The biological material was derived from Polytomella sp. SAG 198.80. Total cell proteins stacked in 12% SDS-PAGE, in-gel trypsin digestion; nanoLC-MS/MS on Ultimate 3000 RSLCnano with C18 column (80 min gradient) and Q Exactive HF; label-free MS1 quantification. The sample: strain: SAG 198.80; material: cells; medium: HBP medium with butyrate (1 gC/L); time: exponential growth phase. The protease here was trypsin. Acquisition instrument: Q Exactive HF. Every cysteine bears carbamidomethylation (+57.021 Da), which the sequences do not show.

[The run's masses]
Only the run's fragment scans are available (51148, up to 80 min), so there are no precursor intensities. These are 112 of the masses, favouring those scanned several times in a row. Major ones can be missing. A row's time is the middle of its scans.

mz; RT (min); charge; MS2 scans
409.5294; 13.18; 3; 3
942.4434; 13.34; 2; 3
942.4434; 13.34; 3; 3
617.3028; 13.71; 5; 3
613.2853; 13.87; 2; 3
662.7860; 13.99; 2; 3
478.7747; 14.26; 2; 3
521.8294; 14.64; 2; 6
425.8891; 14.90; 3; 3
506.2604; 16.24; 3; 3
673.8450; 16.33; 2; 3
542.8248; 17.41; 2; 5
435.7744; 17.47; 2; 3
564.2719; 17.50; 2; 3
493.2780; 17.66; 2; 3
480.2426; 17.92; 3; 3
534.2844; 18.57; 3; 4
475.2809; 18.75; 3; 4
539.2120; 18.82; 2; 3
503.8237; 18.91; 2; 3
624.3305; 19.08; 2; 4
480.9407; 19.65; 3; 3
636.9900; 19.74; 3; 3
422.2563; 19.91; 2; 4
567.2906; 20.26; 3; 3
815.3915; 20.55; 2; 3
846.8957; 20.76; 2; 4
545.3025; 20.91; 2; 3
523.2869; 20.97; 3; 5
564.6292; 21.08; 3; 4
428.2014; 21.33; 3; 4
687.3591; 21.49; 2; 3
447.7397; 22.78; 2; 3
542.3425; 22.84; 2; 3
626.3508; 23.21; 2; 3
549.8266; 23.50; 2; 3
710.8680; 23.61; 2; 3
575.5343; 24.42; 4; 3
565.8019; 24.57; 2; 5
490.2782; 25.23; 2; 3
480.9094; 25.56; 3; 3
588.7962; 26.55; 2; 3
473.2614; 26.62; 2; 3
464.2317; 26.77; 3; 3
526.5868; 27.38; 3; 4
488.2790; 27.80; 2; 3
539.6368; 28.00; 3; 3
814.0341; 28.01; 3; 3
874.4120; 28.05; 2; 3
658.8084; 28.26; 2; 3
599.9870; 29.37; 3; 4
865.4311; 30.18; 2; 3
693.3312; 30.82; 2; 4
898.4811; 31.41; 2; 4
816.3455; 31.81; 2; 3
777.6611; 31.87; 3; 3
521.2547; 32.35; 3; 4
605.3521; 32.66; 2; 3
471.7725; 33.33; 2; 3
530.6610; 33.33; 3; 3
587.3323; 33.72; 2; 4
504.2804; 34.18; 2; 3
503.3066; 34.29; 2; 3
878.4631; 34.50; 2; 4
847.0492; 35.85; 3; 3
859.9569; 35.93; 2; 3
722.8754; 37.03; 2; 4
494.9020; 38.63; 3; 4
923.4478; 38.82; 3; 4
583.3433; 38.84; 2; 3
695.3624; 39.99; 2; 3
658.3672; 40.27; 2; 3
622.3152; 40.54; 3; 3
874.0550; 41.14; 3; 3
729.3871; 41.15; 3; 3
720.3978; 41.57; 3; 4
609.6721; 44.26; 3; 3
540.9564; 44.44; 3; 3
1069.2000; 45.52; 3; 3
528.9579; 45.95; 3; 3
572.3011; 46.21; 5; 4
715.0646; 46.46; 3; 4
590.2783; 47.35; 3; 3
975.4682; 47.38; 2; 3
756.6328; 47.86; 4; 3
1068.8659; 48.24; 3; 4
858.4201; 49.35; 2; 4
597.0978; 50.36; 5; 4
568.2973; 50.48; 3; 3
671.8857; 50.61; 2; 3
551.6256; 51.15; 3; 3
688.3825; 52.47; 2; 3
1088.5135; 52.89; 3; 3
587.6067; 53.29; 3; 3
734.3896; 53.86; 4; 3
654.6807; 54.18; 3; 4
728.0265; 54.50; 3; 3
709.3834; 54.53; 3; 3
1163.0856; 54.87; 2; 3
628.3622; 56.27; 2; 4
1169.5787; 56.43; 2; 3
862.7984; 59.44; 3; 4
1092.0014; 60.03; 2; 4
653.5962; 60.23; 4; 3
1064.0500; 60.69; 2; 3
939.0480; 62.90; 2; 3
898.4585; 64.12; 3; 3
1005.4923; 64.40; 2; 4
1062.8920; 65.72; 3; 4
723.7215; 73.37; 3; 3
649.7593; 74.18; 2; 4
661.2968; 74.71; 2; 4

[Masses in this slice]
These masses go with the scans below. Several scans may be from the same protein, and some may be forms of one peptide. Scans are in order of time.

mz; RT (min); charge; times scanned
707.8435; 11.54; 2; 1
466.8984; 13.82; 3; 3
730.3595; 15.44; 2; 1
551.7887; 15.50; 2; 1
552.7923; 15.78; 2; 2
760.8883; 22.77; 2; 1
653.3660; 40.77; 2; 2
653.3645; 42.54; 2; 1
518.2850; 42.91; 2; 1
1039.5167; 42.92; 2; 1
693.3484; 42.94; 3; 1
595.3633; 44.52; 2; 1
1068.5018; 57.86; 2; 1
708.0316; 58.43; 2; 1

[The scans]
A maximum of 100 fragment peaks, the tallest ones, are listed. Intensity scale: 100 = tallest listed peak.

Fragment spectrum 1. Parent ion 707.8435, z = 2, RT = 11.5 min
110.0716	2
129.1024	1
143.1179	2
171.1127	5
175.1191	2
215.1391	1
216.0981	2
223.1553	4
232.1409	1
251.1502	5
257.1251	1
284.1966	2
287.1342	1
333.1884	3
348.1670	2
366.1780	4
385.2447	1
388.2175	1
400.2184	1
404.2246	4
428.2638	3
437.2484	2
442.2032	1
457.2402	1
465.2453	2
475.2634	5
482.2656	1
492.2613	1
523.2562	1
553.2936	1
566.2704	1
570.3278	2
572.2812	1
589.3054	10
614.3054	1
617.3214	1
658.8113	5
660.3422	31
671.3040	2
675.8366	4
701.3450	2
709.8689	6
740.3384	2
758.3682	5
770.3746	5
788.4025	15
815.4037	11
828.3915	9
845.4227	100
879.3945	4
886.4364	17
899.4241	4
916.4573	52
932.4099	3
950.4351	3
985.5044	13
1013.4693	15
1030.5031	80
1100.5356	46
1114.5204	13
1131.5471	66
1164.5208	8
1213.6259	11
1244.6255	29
Peptide: HLDVAGGTGDVAM[+15.9949]R - very likely, 90%
Matched peaks:
y(1) 175.1191
y(4) 492.2613
y(9) 879.3945
y(10) 950.4351
y(12) 1164.5208
b(2) 251.1502
b(3) 366.1780
b(4) 465.2453
y(4)-CH4SO 428.2638
y(9)-CH4SO 815.4037
y(10)-CH4SO 886.4364
y(11)-CH4SO 985.5044
y(12)-CH4SO 1100.5356
b(3)-H2O 348.1670
a(2) 223.1553
a(4) 437.2484
prec-CH4SO++ 675.8366
imm(H) 110.0716
Probable co-eluting peptide: AVLTNAGQANAATGR, 2+, precursor 707.87. Ions: b(2) 171.1127, y(2) 232.1409, b(3) 284.1966, y(3) 333.1884, b(4) 385.2447, y(4) 404.2246, y(5) 475.2634, b(6) 570.3278, y(6) 589.3054, y(7) 660.3422, y(8) 788.4025, y(9) 845.4227, y(10) 916.4573, y(11) 1030.5031, y(12) 1131.5471, y(13) 1244.6255

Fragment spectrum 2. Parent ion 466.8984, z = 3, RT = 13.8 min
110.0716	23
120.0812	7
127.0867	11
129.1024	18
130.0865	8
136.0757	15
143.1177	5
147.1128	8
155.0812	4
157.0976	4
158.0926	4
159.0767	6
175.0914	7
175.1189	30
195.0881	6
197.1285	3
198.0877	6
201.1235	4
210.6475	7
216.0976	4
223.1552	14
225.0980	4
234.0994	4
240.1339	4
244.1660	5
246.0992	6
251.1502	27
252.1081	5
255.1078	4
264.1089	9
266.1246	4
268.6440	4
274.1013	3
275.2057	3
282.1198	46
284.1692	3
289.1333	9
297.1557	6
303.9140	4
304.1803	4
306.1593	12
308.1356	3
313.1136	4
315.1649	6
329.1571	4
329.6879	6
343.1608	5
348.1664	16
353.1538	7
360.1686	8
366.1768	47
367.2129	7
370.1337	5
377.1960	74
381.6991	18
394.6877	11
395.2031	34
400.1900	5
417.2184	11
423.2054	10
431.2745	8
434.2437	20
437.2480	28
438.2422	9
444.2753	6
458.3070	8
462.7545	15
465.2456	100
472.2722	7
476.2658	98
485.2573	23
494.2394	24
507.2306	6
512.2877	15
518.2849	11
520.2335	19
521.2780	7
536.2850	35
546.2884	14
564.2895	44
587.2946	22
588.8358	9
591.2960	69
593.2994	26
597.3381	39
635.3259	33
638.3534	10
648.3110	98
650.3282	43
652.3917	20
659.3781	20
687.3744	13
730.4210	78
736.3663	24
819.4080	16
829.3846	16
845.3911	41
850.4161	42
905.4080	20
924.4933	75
Relative to scan 1, this peptide measures about 16.00 Da lighter. Recurring here: that scan's b(2), b(3), b(4) and y(1). Shifted by that mass: that scan's y(4) to 476.2658.
Peptide: HLDVAGGTGDVAMR - near certain, 99%
Matched peaks:
y(1) 175.1189
y(2) 306.1593
y(3) 377.1960
y(4) 476.2658
y(5) 591.2960
y(6) 648.3110
b(2) 251.1502
b(3) 366.1768
b(4) 465.2456
b(5) 536.2850
b(5)++ 268.6440
b(6) 593.2994
b(6)++ 297.1557
b(7) 650.3282
y(1)-NH3 158.0926
y(2)-NH3 289.1333
y(3)-NH3 360.1686
y(8)-H2O++ 394.6877
y(9)-H2O 845.3911
y(9)-H2O++ 423.2054
b(3)-H2O 348.1664
b(10)-H2O 905.4080
a(2) 223.1552
a(4) 437.2480
internal-GT 159.0767
internal-GGT-H2O 198.0877
internal-GGT 216.0976
internal-TGD 274.1013
internal-DVAG 343.1608
imm(H) 110.0716

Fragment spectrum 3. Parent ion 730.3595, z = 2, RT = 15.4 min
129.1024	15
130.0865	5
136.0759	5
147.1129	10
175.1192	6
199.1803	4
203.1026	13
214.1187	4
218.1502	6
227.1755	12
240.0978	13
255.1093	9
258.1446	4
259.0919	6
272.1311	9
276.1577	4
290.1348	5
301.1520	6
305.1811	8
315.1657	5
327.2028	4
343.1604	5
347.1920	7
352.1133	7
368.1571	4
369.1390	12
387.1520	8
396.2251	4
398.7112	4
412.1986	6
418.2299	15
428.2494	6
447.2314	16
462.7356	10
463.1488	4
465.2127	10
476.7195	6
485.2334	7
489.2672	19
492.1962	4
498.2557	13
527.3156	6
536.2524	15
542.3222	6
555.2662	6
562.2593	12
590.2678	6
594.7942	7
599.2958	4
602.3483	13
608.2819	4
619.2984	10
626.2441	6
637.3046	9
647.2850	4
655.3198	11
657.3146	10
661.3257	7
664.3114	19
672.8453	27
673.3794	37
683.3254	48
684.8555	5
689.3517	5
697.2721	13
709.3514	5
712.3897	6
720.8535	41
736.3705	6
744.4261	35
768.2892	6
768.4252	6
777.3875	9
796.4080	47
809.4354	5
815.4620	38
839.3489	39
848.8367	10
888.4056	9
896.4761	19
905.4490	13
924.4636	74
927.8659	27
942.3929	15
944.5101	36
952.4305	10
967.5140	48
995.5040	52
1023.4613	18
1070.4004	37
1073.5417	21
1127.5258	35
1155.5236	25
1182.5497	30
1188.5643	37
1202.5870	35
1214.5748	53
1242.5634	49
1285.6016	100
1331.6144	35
Peptide: DRPWQIQACSAK - near certain, 99%
Matched peaks:
y(1) 147.1129
y(2) 218.1502
y(3) 305.1811
y(4) 465.2127
y(5) 536.2524
y(6) 664.3114
y(7) 777.3875
y(8) 905.4490
y(10) 1188.5643
y(10)++ 594.7942
y(11)++ 672.8453
b(2) 272.1311
b(4) 555.2662
b(5) 683.3254
b(6) 796.4080
b(6)++ 398.7112
b(7) 924.4636
b(7)++ 462.7356
b(8) 995.5040
b(8)++ 498.2557
b(9) 1155.5236
b(10) 1242.5634
b(11)++ 657.3146
y(1)-H2O 129.1024
y(1)-NH3 130.0865
y(6)-NH3 647.2850
b(2)-NH3 255.1093
a(7) 896.4761
a(8) 967.5140
a(10) 1214.5748
internal-PWQ 412.1986

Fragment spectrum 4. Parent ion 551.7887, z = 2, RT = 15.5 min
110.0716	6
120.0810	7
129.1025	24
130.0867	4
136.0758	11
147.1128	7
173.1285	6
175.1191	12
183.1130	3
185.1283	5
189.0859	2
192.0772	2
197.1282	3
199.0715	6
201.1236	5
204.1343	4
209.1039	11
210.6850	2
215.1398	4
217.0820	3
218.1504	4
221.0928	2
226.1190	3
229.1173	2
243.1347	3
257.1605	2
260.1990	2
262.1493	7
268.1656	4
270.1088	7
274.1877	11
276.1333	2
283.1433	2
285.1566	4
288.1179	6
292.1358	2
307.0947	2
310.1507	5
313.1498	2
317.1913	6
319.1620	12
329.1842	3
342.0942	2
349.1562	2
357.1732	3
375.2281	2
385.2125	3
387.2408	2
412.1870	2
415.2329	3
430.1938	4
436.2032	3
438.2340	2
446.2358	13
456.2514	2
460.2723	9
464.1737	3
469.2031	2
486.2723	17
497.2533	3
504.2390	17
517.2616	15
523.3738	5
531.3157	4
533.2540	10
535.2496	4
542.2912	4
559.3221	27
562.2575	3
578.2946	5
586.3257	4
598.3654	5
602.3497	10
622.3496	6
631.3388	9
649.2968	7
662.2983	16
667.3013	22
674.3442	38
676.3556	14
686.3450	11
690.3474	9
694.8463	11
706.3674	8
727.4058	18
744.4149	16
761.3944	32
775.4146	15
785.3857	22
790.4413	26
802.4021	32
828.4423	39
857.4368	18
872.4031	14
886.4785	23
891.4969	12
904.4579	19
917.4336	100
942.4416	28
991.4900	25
Peptide: DTAAAAAALEAK - very likely, 90%
Matched peaks:
y(1) 147.1128
y(2) 218.1504
y(4) 460.2723
y(5) 531.3157
y(6) 602.3497
y(8) 744.4149
b(2) 217.0820
b(3) 288.1179
b(5) 430.1938
y(1)-H2O 129.1025
y(1)-NH3 130.0867
y(2)-NH3 201.1236
y(3)-H2O 329.1842
y(8)-NH3 727.4058
b(2)-H2O 199.0715
b(3)-H2O 270.1088
b(5)-H2O 412.1870
a(2) 189.0859

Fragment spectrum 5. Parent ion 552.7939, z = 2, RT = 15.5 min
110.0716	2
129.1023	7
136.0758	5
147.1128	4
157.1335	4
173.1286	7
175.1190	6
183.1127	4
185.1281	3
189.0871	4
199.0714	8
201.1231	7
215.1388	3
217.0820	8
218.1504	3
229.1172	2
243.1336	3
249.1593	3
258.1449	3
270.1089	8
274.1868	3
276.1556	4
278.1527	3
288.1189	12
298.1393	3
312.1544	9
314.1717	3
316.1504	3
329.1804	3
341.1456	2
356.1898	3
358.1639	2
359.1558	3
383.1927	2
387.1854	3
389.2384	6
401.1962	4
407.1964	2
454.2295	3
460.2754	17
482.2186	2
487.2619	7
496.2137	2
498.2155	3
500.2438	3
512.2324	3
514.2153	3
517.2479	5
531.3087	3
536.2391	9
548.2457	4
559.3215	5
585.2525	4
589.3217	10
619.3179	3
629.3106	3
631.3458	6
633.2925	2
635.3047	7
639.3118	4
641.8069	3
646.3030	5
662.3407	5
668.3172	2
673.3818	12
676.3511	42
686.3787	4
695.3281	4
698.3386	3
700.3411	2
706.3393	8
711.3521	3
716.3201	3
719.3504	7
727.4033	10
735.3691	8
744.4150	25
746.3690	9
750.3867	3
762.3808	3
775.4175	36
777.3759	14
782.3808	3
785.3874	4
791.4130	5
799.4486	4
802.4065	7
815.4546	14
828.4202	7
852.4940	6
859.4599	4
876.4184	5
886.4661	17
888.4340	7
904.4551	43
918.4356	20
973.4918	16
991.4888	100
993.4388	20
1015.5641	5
Peptide: DTAAAAAALEAK picked at isotope +2 - near certain, 99%
Matched peaks:
y(1) 147.1128
y(2) 218.1504
y(4) 460.2754
y(5) 531.3087
y(7) 673.3818
y(8) 744.4150
y(9) 815.4546
b(2) 217.0820
b(3) 288.1189
b(4) 359.1558
y(1)-H2O 129.1023
y(2)-NH3 201.1231
y(3)-H2O 329.1804
y(8)-NH3 727.4033
b(2)-H2O 199.0714
b(3)-H2O 270.1089
b(4)-H2O 341.1456
a(2) 189.0871

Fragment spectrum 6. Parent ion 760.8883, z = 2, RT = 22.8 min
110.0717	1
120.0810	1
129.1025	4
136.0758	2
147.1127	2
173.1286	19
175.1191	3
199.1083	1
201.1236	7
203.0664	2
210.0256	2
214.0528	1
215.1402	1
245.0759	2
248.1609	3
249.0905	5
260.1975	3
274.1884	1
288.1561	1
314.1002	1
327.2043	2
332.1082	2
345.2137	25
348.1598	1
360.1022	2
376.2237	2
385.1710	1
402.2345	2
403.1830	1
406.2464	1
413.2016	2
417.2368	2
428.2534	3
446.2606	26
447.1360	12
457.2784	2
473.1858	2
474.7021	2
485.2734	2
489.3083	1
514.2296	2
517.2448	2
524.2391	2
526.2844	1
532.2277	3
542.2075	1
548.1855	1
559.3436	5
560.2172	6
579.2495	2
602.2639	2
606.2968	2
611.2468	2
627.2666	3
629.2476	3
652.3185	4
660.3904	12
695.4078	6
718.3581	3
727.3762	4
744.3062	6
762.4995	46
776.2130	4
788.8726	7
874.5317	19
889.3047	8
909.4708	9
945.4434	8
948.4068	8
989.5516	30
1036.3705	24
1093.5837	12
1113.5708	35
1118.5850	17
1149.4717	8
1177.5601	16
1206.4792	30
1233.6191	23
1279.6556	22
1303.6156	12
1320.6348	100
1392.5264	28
Peptide: SLSDEDITTITPTK - near certain, 99%
Matched peaks:
y(1) 147.1127
y(2) 248.1609
y(3) 345.2137
y(4) 446.2606
y(5) 559.3436
y(6) 660.3904
y(8) 874.5317
y(9) 989.5516
y(10) 1118.5850
y(11) 1233.6191
b(2) 201.1236
b(3) 288.1561
b(4) 403.1830
b(5) 532.2277
y(1)-H2O 129.1025
y(3)-H2O 327.2043
y(4)-H2O 428.2534
y(12)-NH3 1303.6156
y(12)-NH3++ 652.3185
b(4)-H2O 385.1710
b(6)-H2O 629.2476
a(2) 173.1286
internal-TP 199.1083
internal-SD 203.0664
internal-IT 215.1402
internal-DE 245.0759
internal-SDE-H2O 314.1002
internal-SDE 332.1082
internal-DED 360.1022
internal-TTIT 417.2368
internal-SDED 447.1360
internal-DEDI 473.1858

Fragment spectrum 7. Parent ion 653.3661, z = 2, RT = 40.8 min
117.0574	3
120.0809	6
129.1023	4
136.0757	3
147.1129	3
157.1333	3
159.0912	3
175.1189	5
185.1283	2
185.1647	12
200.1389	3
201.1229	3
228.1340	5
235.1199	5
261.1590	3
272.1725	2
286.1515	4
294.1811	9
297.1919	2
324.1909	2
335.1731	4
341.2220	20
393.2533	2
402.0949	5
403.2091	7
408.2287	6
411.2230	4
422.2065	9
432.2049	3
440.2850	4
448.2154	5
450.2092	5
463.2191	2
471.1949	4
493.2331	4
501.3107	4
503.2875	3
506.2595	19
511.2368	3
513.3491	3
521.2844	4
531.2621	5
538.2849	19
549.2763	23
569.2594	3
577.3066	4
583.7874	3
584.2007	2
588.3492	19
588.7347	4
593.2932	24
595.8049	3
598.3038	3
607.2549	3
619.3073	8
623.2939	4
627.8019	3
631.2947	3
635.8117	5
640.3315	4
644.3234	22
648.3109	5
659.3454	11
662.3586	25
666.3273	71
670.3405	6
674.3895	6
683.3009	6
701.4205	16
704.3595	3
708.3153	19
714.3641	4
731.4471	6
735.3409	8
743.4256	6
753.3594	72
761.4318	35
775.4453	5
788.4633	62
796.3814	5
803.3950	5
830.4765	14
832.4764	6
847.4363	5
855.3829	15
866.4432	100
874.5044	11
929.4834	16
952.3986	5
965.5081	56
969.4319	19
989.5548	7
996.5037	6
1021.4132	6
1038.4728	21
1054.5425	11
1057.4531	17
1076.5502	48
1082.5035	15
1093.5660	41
Peptide: LVQVLSPFSGMK - near certain, 99%
Matched peaks:
y(1) 147.1129
y(3) 335.1731
y(4) 422.2065
y(6) 666.3273
y(7) 753.3594
y(8) 866.4432
y(9) 965.5081
y(10) 1093.5660
b(3) 341.2220
b(4) 440.2850
y(1)-H2O 129.1023
y(6)-H2O 648.3109
y(7)-H2O 735.3409
y(10)-NH3 1076.5502
y(10)-H2O++ 538.2849
b(3)-NH3 324.1909
a(2) 185.1647
internal-VQ-CO 200.1389
internal-LS 201.1229
internal-VQ 228.1340
imm(F) 120.0809

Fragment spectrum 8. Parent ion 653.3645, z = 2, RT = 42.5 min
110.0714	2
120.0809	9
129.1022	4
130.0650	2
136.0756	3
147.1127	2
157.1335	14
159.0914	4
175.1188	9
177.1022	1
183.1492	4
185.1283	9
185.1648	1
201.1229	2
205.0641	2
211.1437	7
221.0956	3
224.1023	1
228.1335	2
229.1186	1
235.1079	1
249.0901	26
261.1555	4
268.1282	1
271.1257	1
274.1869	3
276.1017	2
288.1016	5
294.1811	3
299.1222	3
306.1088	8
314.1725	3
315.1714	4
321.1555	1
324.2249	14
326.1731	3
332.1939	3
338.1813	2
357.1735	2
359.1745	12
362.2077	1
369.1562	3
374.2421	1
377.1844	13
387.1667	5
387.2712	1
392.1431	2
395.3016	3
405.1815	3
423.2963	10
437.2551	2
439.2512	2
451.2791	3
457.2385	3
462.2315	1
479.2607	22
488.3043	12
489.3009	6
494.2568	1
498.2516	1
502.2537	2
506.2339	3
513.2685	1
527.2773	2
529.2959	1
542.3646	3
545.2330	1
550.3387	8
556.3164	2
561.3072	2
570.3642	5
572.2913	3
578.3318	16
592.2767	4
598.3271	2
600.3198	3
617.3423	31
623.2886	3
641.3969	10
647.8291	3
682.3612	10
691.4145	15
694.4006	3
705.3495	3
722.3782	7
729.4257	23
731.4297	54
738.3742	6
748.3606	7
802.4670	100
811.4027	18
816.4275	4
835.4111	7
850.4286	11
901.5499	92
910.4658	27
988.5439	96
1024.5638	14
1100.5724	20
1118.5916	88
Peptide: M[+15.9949]TGVPLLVFANK - near certain, 99%
Matched peaks:
y(1) 147.1127
y(2) 261.1555
y(3) 332.1939
y(4) 479.2607
y(5) 578.3318
y(6) 691.4145
y(8) 901.5499
y(8)++ 451.2791
b(2) 249.0901
b(3) 306.1088
b(4) 405.1815
y(1)-H2O 129.1022
y(4)-NH3 462.2315
y(5)-NH3 561.3072
b(3)-H2O 288.1016
b(4)-H2O 387.1667
a(2) 221.0956
a(4) 377.1844
internal-VPLL 423.2963
internal-PLLVF 570.3642
internal-PLLVFA 641.3969
imm(F) 120.0809

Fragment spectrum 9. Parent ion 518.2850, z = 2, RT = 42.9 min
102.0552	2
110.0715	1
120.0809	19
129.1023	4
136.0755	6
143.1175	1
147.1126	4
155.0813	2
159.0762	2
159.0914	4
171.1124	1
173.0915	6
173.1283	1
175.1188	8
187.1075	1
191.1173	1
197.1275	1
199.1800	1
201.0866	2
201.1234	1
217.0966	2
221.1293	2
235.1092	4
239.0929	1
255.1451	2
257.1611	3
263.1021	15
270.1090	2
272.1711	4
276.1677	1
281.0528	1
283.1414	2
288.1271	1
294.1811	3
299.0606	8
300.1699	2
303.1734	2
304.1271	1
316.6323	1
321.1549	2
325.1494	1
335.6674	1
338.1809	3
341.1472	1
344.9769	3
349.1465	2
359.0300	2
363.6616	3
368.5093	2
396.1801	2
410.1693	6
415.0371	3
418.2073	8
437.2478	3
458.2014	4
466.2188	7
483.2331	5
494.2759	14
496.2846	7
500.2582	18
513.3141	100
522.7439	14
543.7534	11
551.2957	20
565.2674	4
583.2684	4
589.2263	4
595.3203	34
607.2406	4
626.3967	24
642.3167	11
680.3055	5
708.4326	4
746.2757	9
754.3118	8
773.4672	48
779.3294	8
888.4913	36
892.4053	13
Peptide: FDFLPLQR - near certain, 99%
Matched peaks:
y(1) 175.1188
y(2) 303.1734
y(4) 513.3141
y(4)++ 257.1611
y(5) 626.3967
y(6) 773.4672
y(7) 888.4913
b(2) 263.1021
b(3) 410.1693
y(4)-NH3 496.2846
a(2) 235.1092
imm(F) 120.0809

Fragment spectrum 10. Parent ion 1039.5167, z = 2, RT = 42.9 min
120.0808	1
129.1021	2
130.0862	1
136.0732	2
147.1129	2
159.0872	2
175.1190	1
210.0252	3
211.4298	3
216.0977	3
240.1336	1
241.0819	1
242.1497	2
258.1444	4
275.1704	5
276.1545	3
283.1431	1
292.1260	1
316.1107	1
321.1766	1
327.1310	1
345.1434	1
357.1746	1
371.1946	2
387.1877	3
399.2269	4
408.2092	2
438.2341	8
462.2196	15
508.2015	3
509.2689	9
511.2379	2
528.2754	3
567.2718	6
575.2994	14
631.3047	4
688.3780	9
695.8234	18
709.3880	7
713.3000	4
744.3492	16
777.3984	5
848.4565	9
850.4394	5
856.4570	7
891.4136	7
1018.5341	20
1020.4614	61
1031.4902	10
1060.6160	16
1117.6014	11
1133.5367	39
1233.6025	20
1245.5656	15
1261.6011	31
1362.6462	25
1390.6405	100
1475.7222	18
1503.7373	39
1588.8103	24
Peptide: RLEESEFELQELLGEEK - near certain, 99%
Matched peaks:
y(1) 147.1129
y(2) 276.1545
y(4) 462.2196
y(5) 575.2994
y(6) 688.3780
b(4) 528.2754
b(6) 744.3492
b(7) 891.4136
b(8) 1020.4614
b(9) 1133.5367
b(9)++ 567.2718
b(10) 1261.6011
b(10)++ 631.3047
b(11) 1390.6405
b(11)++ 695.8234
b(12) 1503.7373
y(1)-H2O 129.1021
y(1)-NH3 130.0862
y(2)-H2O 258.1444
y(3)-H2O 387.1877
a(10) 1233.6025
a(11) 1362.6462
a(12) 1475.7222
internal-LQ 242.1497
internal-GEE 316.1107
imm(F) 120.0808

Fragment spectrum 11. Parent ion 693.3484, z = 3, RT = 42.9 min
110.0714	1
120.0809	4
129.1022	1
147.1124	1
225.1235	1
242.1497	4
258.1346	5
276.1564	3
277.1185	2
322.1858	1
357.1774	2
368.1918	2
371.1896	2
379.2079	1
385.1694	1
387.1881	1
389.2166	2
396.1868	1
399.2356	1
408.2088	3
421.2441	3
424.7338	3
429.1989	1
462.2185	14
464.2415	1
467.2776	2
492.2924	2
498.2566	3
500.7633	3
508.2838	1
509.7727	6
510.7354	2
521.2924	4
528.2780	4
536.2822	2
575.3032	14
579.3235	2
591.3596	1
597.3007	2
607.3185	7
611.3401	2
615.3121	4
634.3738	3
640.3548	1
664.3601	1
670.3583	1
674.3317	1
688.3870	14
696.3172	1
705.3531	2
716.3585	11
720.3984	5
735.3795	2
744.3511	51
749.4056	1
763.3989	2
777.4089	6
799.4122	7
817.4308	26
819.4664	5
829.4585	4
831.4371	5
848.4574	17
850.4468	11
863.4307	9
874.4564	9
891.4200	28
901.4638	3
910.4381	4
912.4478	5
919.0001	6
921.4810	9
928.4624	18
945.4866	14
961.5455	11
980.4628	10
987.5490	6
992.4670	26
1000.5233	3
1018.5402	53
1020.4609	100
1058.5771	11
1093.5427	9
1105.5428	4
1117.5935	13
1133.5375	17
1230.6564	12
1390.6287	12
Same neutral mass as scan 10, in a different charge state and at about the same time. The peaks in common include scan 10's b(7), b(8), b(9), y(1), y(2), y(4), y(5) and y(6).
Peptide: RLEESEFELQELLGEEK - near certain, 99%
Matched peaks:
y(1) 147.1124
y(2) 276.1564
y(4) 462.2185
y(5) 575.3032
y(6) 688.3870
y(7) 817.4308
y(8) 945.4866
y(9) 1058.5771
b(3) 399.2356
b(4) 528.2780
b(5) 615.3121
b(6) 744.3511
b(7) 891.4200
b(8) 1020.4609
b(8)++ 510.7354
b(9) 1133.5375
y(1)-H2O 129.1022
y(3)-H2O 387.1881
y(7)-H2O 799.4122
y(8)-NH3 928.4624
y(8)-H2O++ 464.2415
b(5)-H2O 597.3007
a(6) 716.3585
a(7) 863.4307
a(8) 992.4670
internal-EF 277.1185
internal-ELQ 371.1896
internal-LGEE 429.1989
imm(F) 120.0809
Probable co-eluting peptide: LQDIGLHAIVPASELLSSSK, 3+, precursor 693.39. Ions: b(2) 242.1497, b(3) 357.1774, y(4) 408.2088, y(5) 521.2924, y(6) 634.3738, b(8) 848.4574, y(8) 850.4468, b(9) 961.5455, y(10) 1018.5402

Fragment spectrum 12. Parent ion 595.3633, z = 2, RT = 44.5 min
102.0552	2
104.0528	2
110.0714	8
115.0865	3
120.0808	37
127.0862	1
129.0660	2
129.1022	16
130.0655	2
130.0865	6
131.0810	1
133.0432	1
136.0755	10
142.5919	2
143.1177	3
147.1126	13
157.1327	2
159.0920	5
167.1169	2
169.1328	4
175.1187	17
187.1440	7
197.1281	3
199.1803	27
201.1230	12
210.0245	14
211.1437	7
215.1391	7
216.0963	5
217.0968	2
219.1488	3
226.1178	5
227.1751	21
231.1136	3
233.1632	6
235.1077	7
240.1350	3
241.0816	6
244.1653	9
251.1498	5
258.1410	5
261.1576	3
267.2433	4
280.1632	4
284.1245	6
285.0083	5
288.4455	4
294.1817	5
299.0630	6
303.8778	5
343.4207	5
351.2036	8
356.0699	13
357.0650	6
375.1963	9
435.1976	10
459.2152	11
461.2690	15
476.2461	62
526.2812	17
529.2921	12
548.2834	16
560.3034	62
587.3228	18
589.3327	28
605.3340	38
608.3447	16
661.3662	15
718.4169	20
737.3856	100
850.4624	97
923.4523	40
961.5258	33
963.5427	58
Peptide: ILILEFSQVK - near certain, 99%
Matched peaks:
y(1) 147.1126
y(4) 461.2690
y(5) 608.3447
y(6) 737.3856
y(7) 850.4624
y(8) 963.5427
b(2) 227.1751
y(1)-H2O 129.1022
y(1)-NH3 130.0865
a(2) 199.1803
imm(E) 102.0552
imm(F) 120.0808

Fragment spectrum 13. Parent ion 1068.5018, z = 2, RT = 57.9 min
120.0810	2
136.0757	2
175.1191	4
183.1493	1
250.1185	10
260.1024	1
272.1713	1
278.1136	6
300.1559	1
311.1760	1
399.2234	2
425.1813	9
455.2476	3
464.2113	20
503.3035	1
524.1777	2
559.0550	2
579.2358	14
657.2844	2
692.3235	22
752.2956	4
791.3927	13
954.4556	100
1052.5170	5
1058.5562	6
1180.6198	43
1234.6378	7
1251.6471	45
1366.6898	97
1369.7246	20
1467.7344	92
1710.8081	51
Peptide: NYFDQTDALIYVIDSSDR picked at isotope +1 - near certain, 99%
Matched peaks:
y(1) 175.1191
y(4) 464.2113
y(5) 579.2358
y(6) 692.3235
y(7) 791.3927
y(8) 954.4556
y(10) 1180.6198
y(11) 1251.6471
y(12) 1366.6898
y(13) 1467.7344
y(15) 1710.8081
b(2) 278.1136
b(3) 425.1813
y(11)-NH3 1234.6378
b(2)-H2O 260.1024
b(6)-NH3 752.2956
a(2) 250.1185
internal-DAL 300.1559
imm(F) 120.0810
imm(Y) 136.0757

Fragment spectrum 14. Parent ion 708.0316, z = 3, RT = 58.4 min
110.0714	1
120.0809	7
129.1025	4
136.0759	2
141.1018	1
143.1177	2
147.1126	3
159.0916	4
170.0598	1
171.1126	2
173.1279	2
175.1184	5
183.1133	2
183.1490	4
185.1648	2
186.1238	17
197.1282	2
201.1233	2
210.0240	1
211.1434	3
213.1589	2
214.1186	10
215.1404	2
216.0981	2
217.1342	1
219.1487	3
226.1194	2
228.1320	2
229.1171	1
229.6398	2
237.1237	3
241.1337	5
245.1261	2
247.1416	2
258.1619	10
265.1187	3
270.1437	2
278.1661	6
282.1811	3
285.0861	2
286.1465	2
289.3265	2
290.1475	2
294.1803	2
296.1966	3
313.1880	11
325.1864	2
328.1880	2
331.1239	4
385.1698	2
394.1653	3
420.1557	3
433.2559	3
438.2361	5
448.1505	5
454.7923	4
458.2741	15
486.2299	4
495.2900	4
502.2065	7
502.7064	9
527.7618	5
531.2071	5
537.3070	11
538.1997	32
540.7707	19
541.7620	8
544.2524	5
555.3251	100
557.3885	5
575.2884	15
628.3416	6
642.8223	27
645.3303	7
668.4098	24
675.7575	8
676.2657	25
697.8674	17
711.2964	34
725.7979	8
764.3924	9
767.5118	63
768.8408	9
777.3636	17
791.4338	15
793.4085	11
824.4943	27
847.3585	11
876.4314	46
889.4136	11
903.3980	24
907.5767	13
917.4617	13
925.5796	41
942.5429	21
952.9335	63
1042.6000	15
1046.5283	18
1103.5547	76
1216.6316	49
Peptide: WVTYENLLGGIVAMHSGFK - near certain, 99%
Matched peaks:
y(1) 147.1126
y(2) 294.1803
y(4) 438.2361
y(5) 575.2884
y(7) 777.3636
y(8) 876.4314
y(10) 1046.5283
y(11) 1103.5547
y(12) 1216.6316
y(1)-H2O 129.1025
b(7)-NH3 889.4136
a(2) 258.1619
internal-LGG 228.1320
imm(H) 110.0714
imm(F) 120.0809
imm(Y) 136.0759
imm(W) 159.0916

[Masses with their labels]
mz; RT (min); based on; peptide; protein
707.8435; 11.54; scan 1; HLDVAGGTGDVAM[+15.9949]R; COQ5
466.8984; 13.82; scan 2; HLDVAGGTGDVAMR; COQ5
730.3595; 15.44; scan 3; DRPWQIQACSAK; ADP-ribosylation factor-like protein 3 (A0A7S0YB38)
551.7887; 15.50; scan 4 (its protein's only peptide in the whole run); DTAAAAAALEAK; S-methyl-5-thioribose kinase (A0A7S0YCZ3) (rests on one peptide)
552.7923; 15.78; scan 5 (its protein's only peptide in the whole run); DTAAAAAALEAK picked at isotope +2; S-methyl-5-thioribose kinase (A0A7S0YCZ3) (rests on one peptide)
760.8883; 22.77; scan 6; SLSDEDITTITPTK; ADP-ribosylation factor-like protein 3 (A0A7S0YB38)
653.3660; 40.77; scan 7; LVQVLSPFSGMK; COQ5
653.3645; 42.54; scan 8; M[+15.9949]TGVPLLVFANK; ADP-ribosylation factor-like protein 3 (A0A7S0YB38)
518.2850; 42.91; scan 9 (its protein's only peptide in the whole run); FDFLPLQR; UTP25 C-terminal domain-containing protein (A0A7S0YF57) (rests on one peptide)
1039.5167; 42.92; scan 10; RLEESEFELQELLGEEK; ADP-ribosylation factor-like protein 3 (A0A7S0YB38)
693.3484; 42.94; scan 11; RLEESEFELQELLGEEK; ADP-ribosylation factor-like protein 3 (A0A7S0YB38)
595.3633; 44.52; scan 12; ILILEFSQVK; COQ5
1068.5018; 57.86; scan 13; NYFDQTDALIYVIDSSDR picked at isotope +1; ADP-ribosylation factor-like protein 3 (A0A7S0YB38)
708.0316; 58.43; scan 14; WVTYENLLGGIVAMHSGFK; COQ5

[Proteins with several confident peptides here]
- Scans 1, 2, 7, 12 and 14: 4 peptides of 2-methoxy-6-polyprenyl-1,4-benzoquinol methylase, mitochondrial (COQ5, A0A7S0VRP3, Polytomella parva). These scans cover residues 59-84, 188-197 and 254-272 of its 275 residues.
- Scans 3, 6, 8, 10, 11 and 13: 5 peptides of ADP-ribosylation factor-like protein 3 (PPAR00522_LOCUS6771, A0A7S0YB38, Polytomella parva). These scans cover residues 35-48, 79-96, 98-126 and 149-160 of its 177 residues.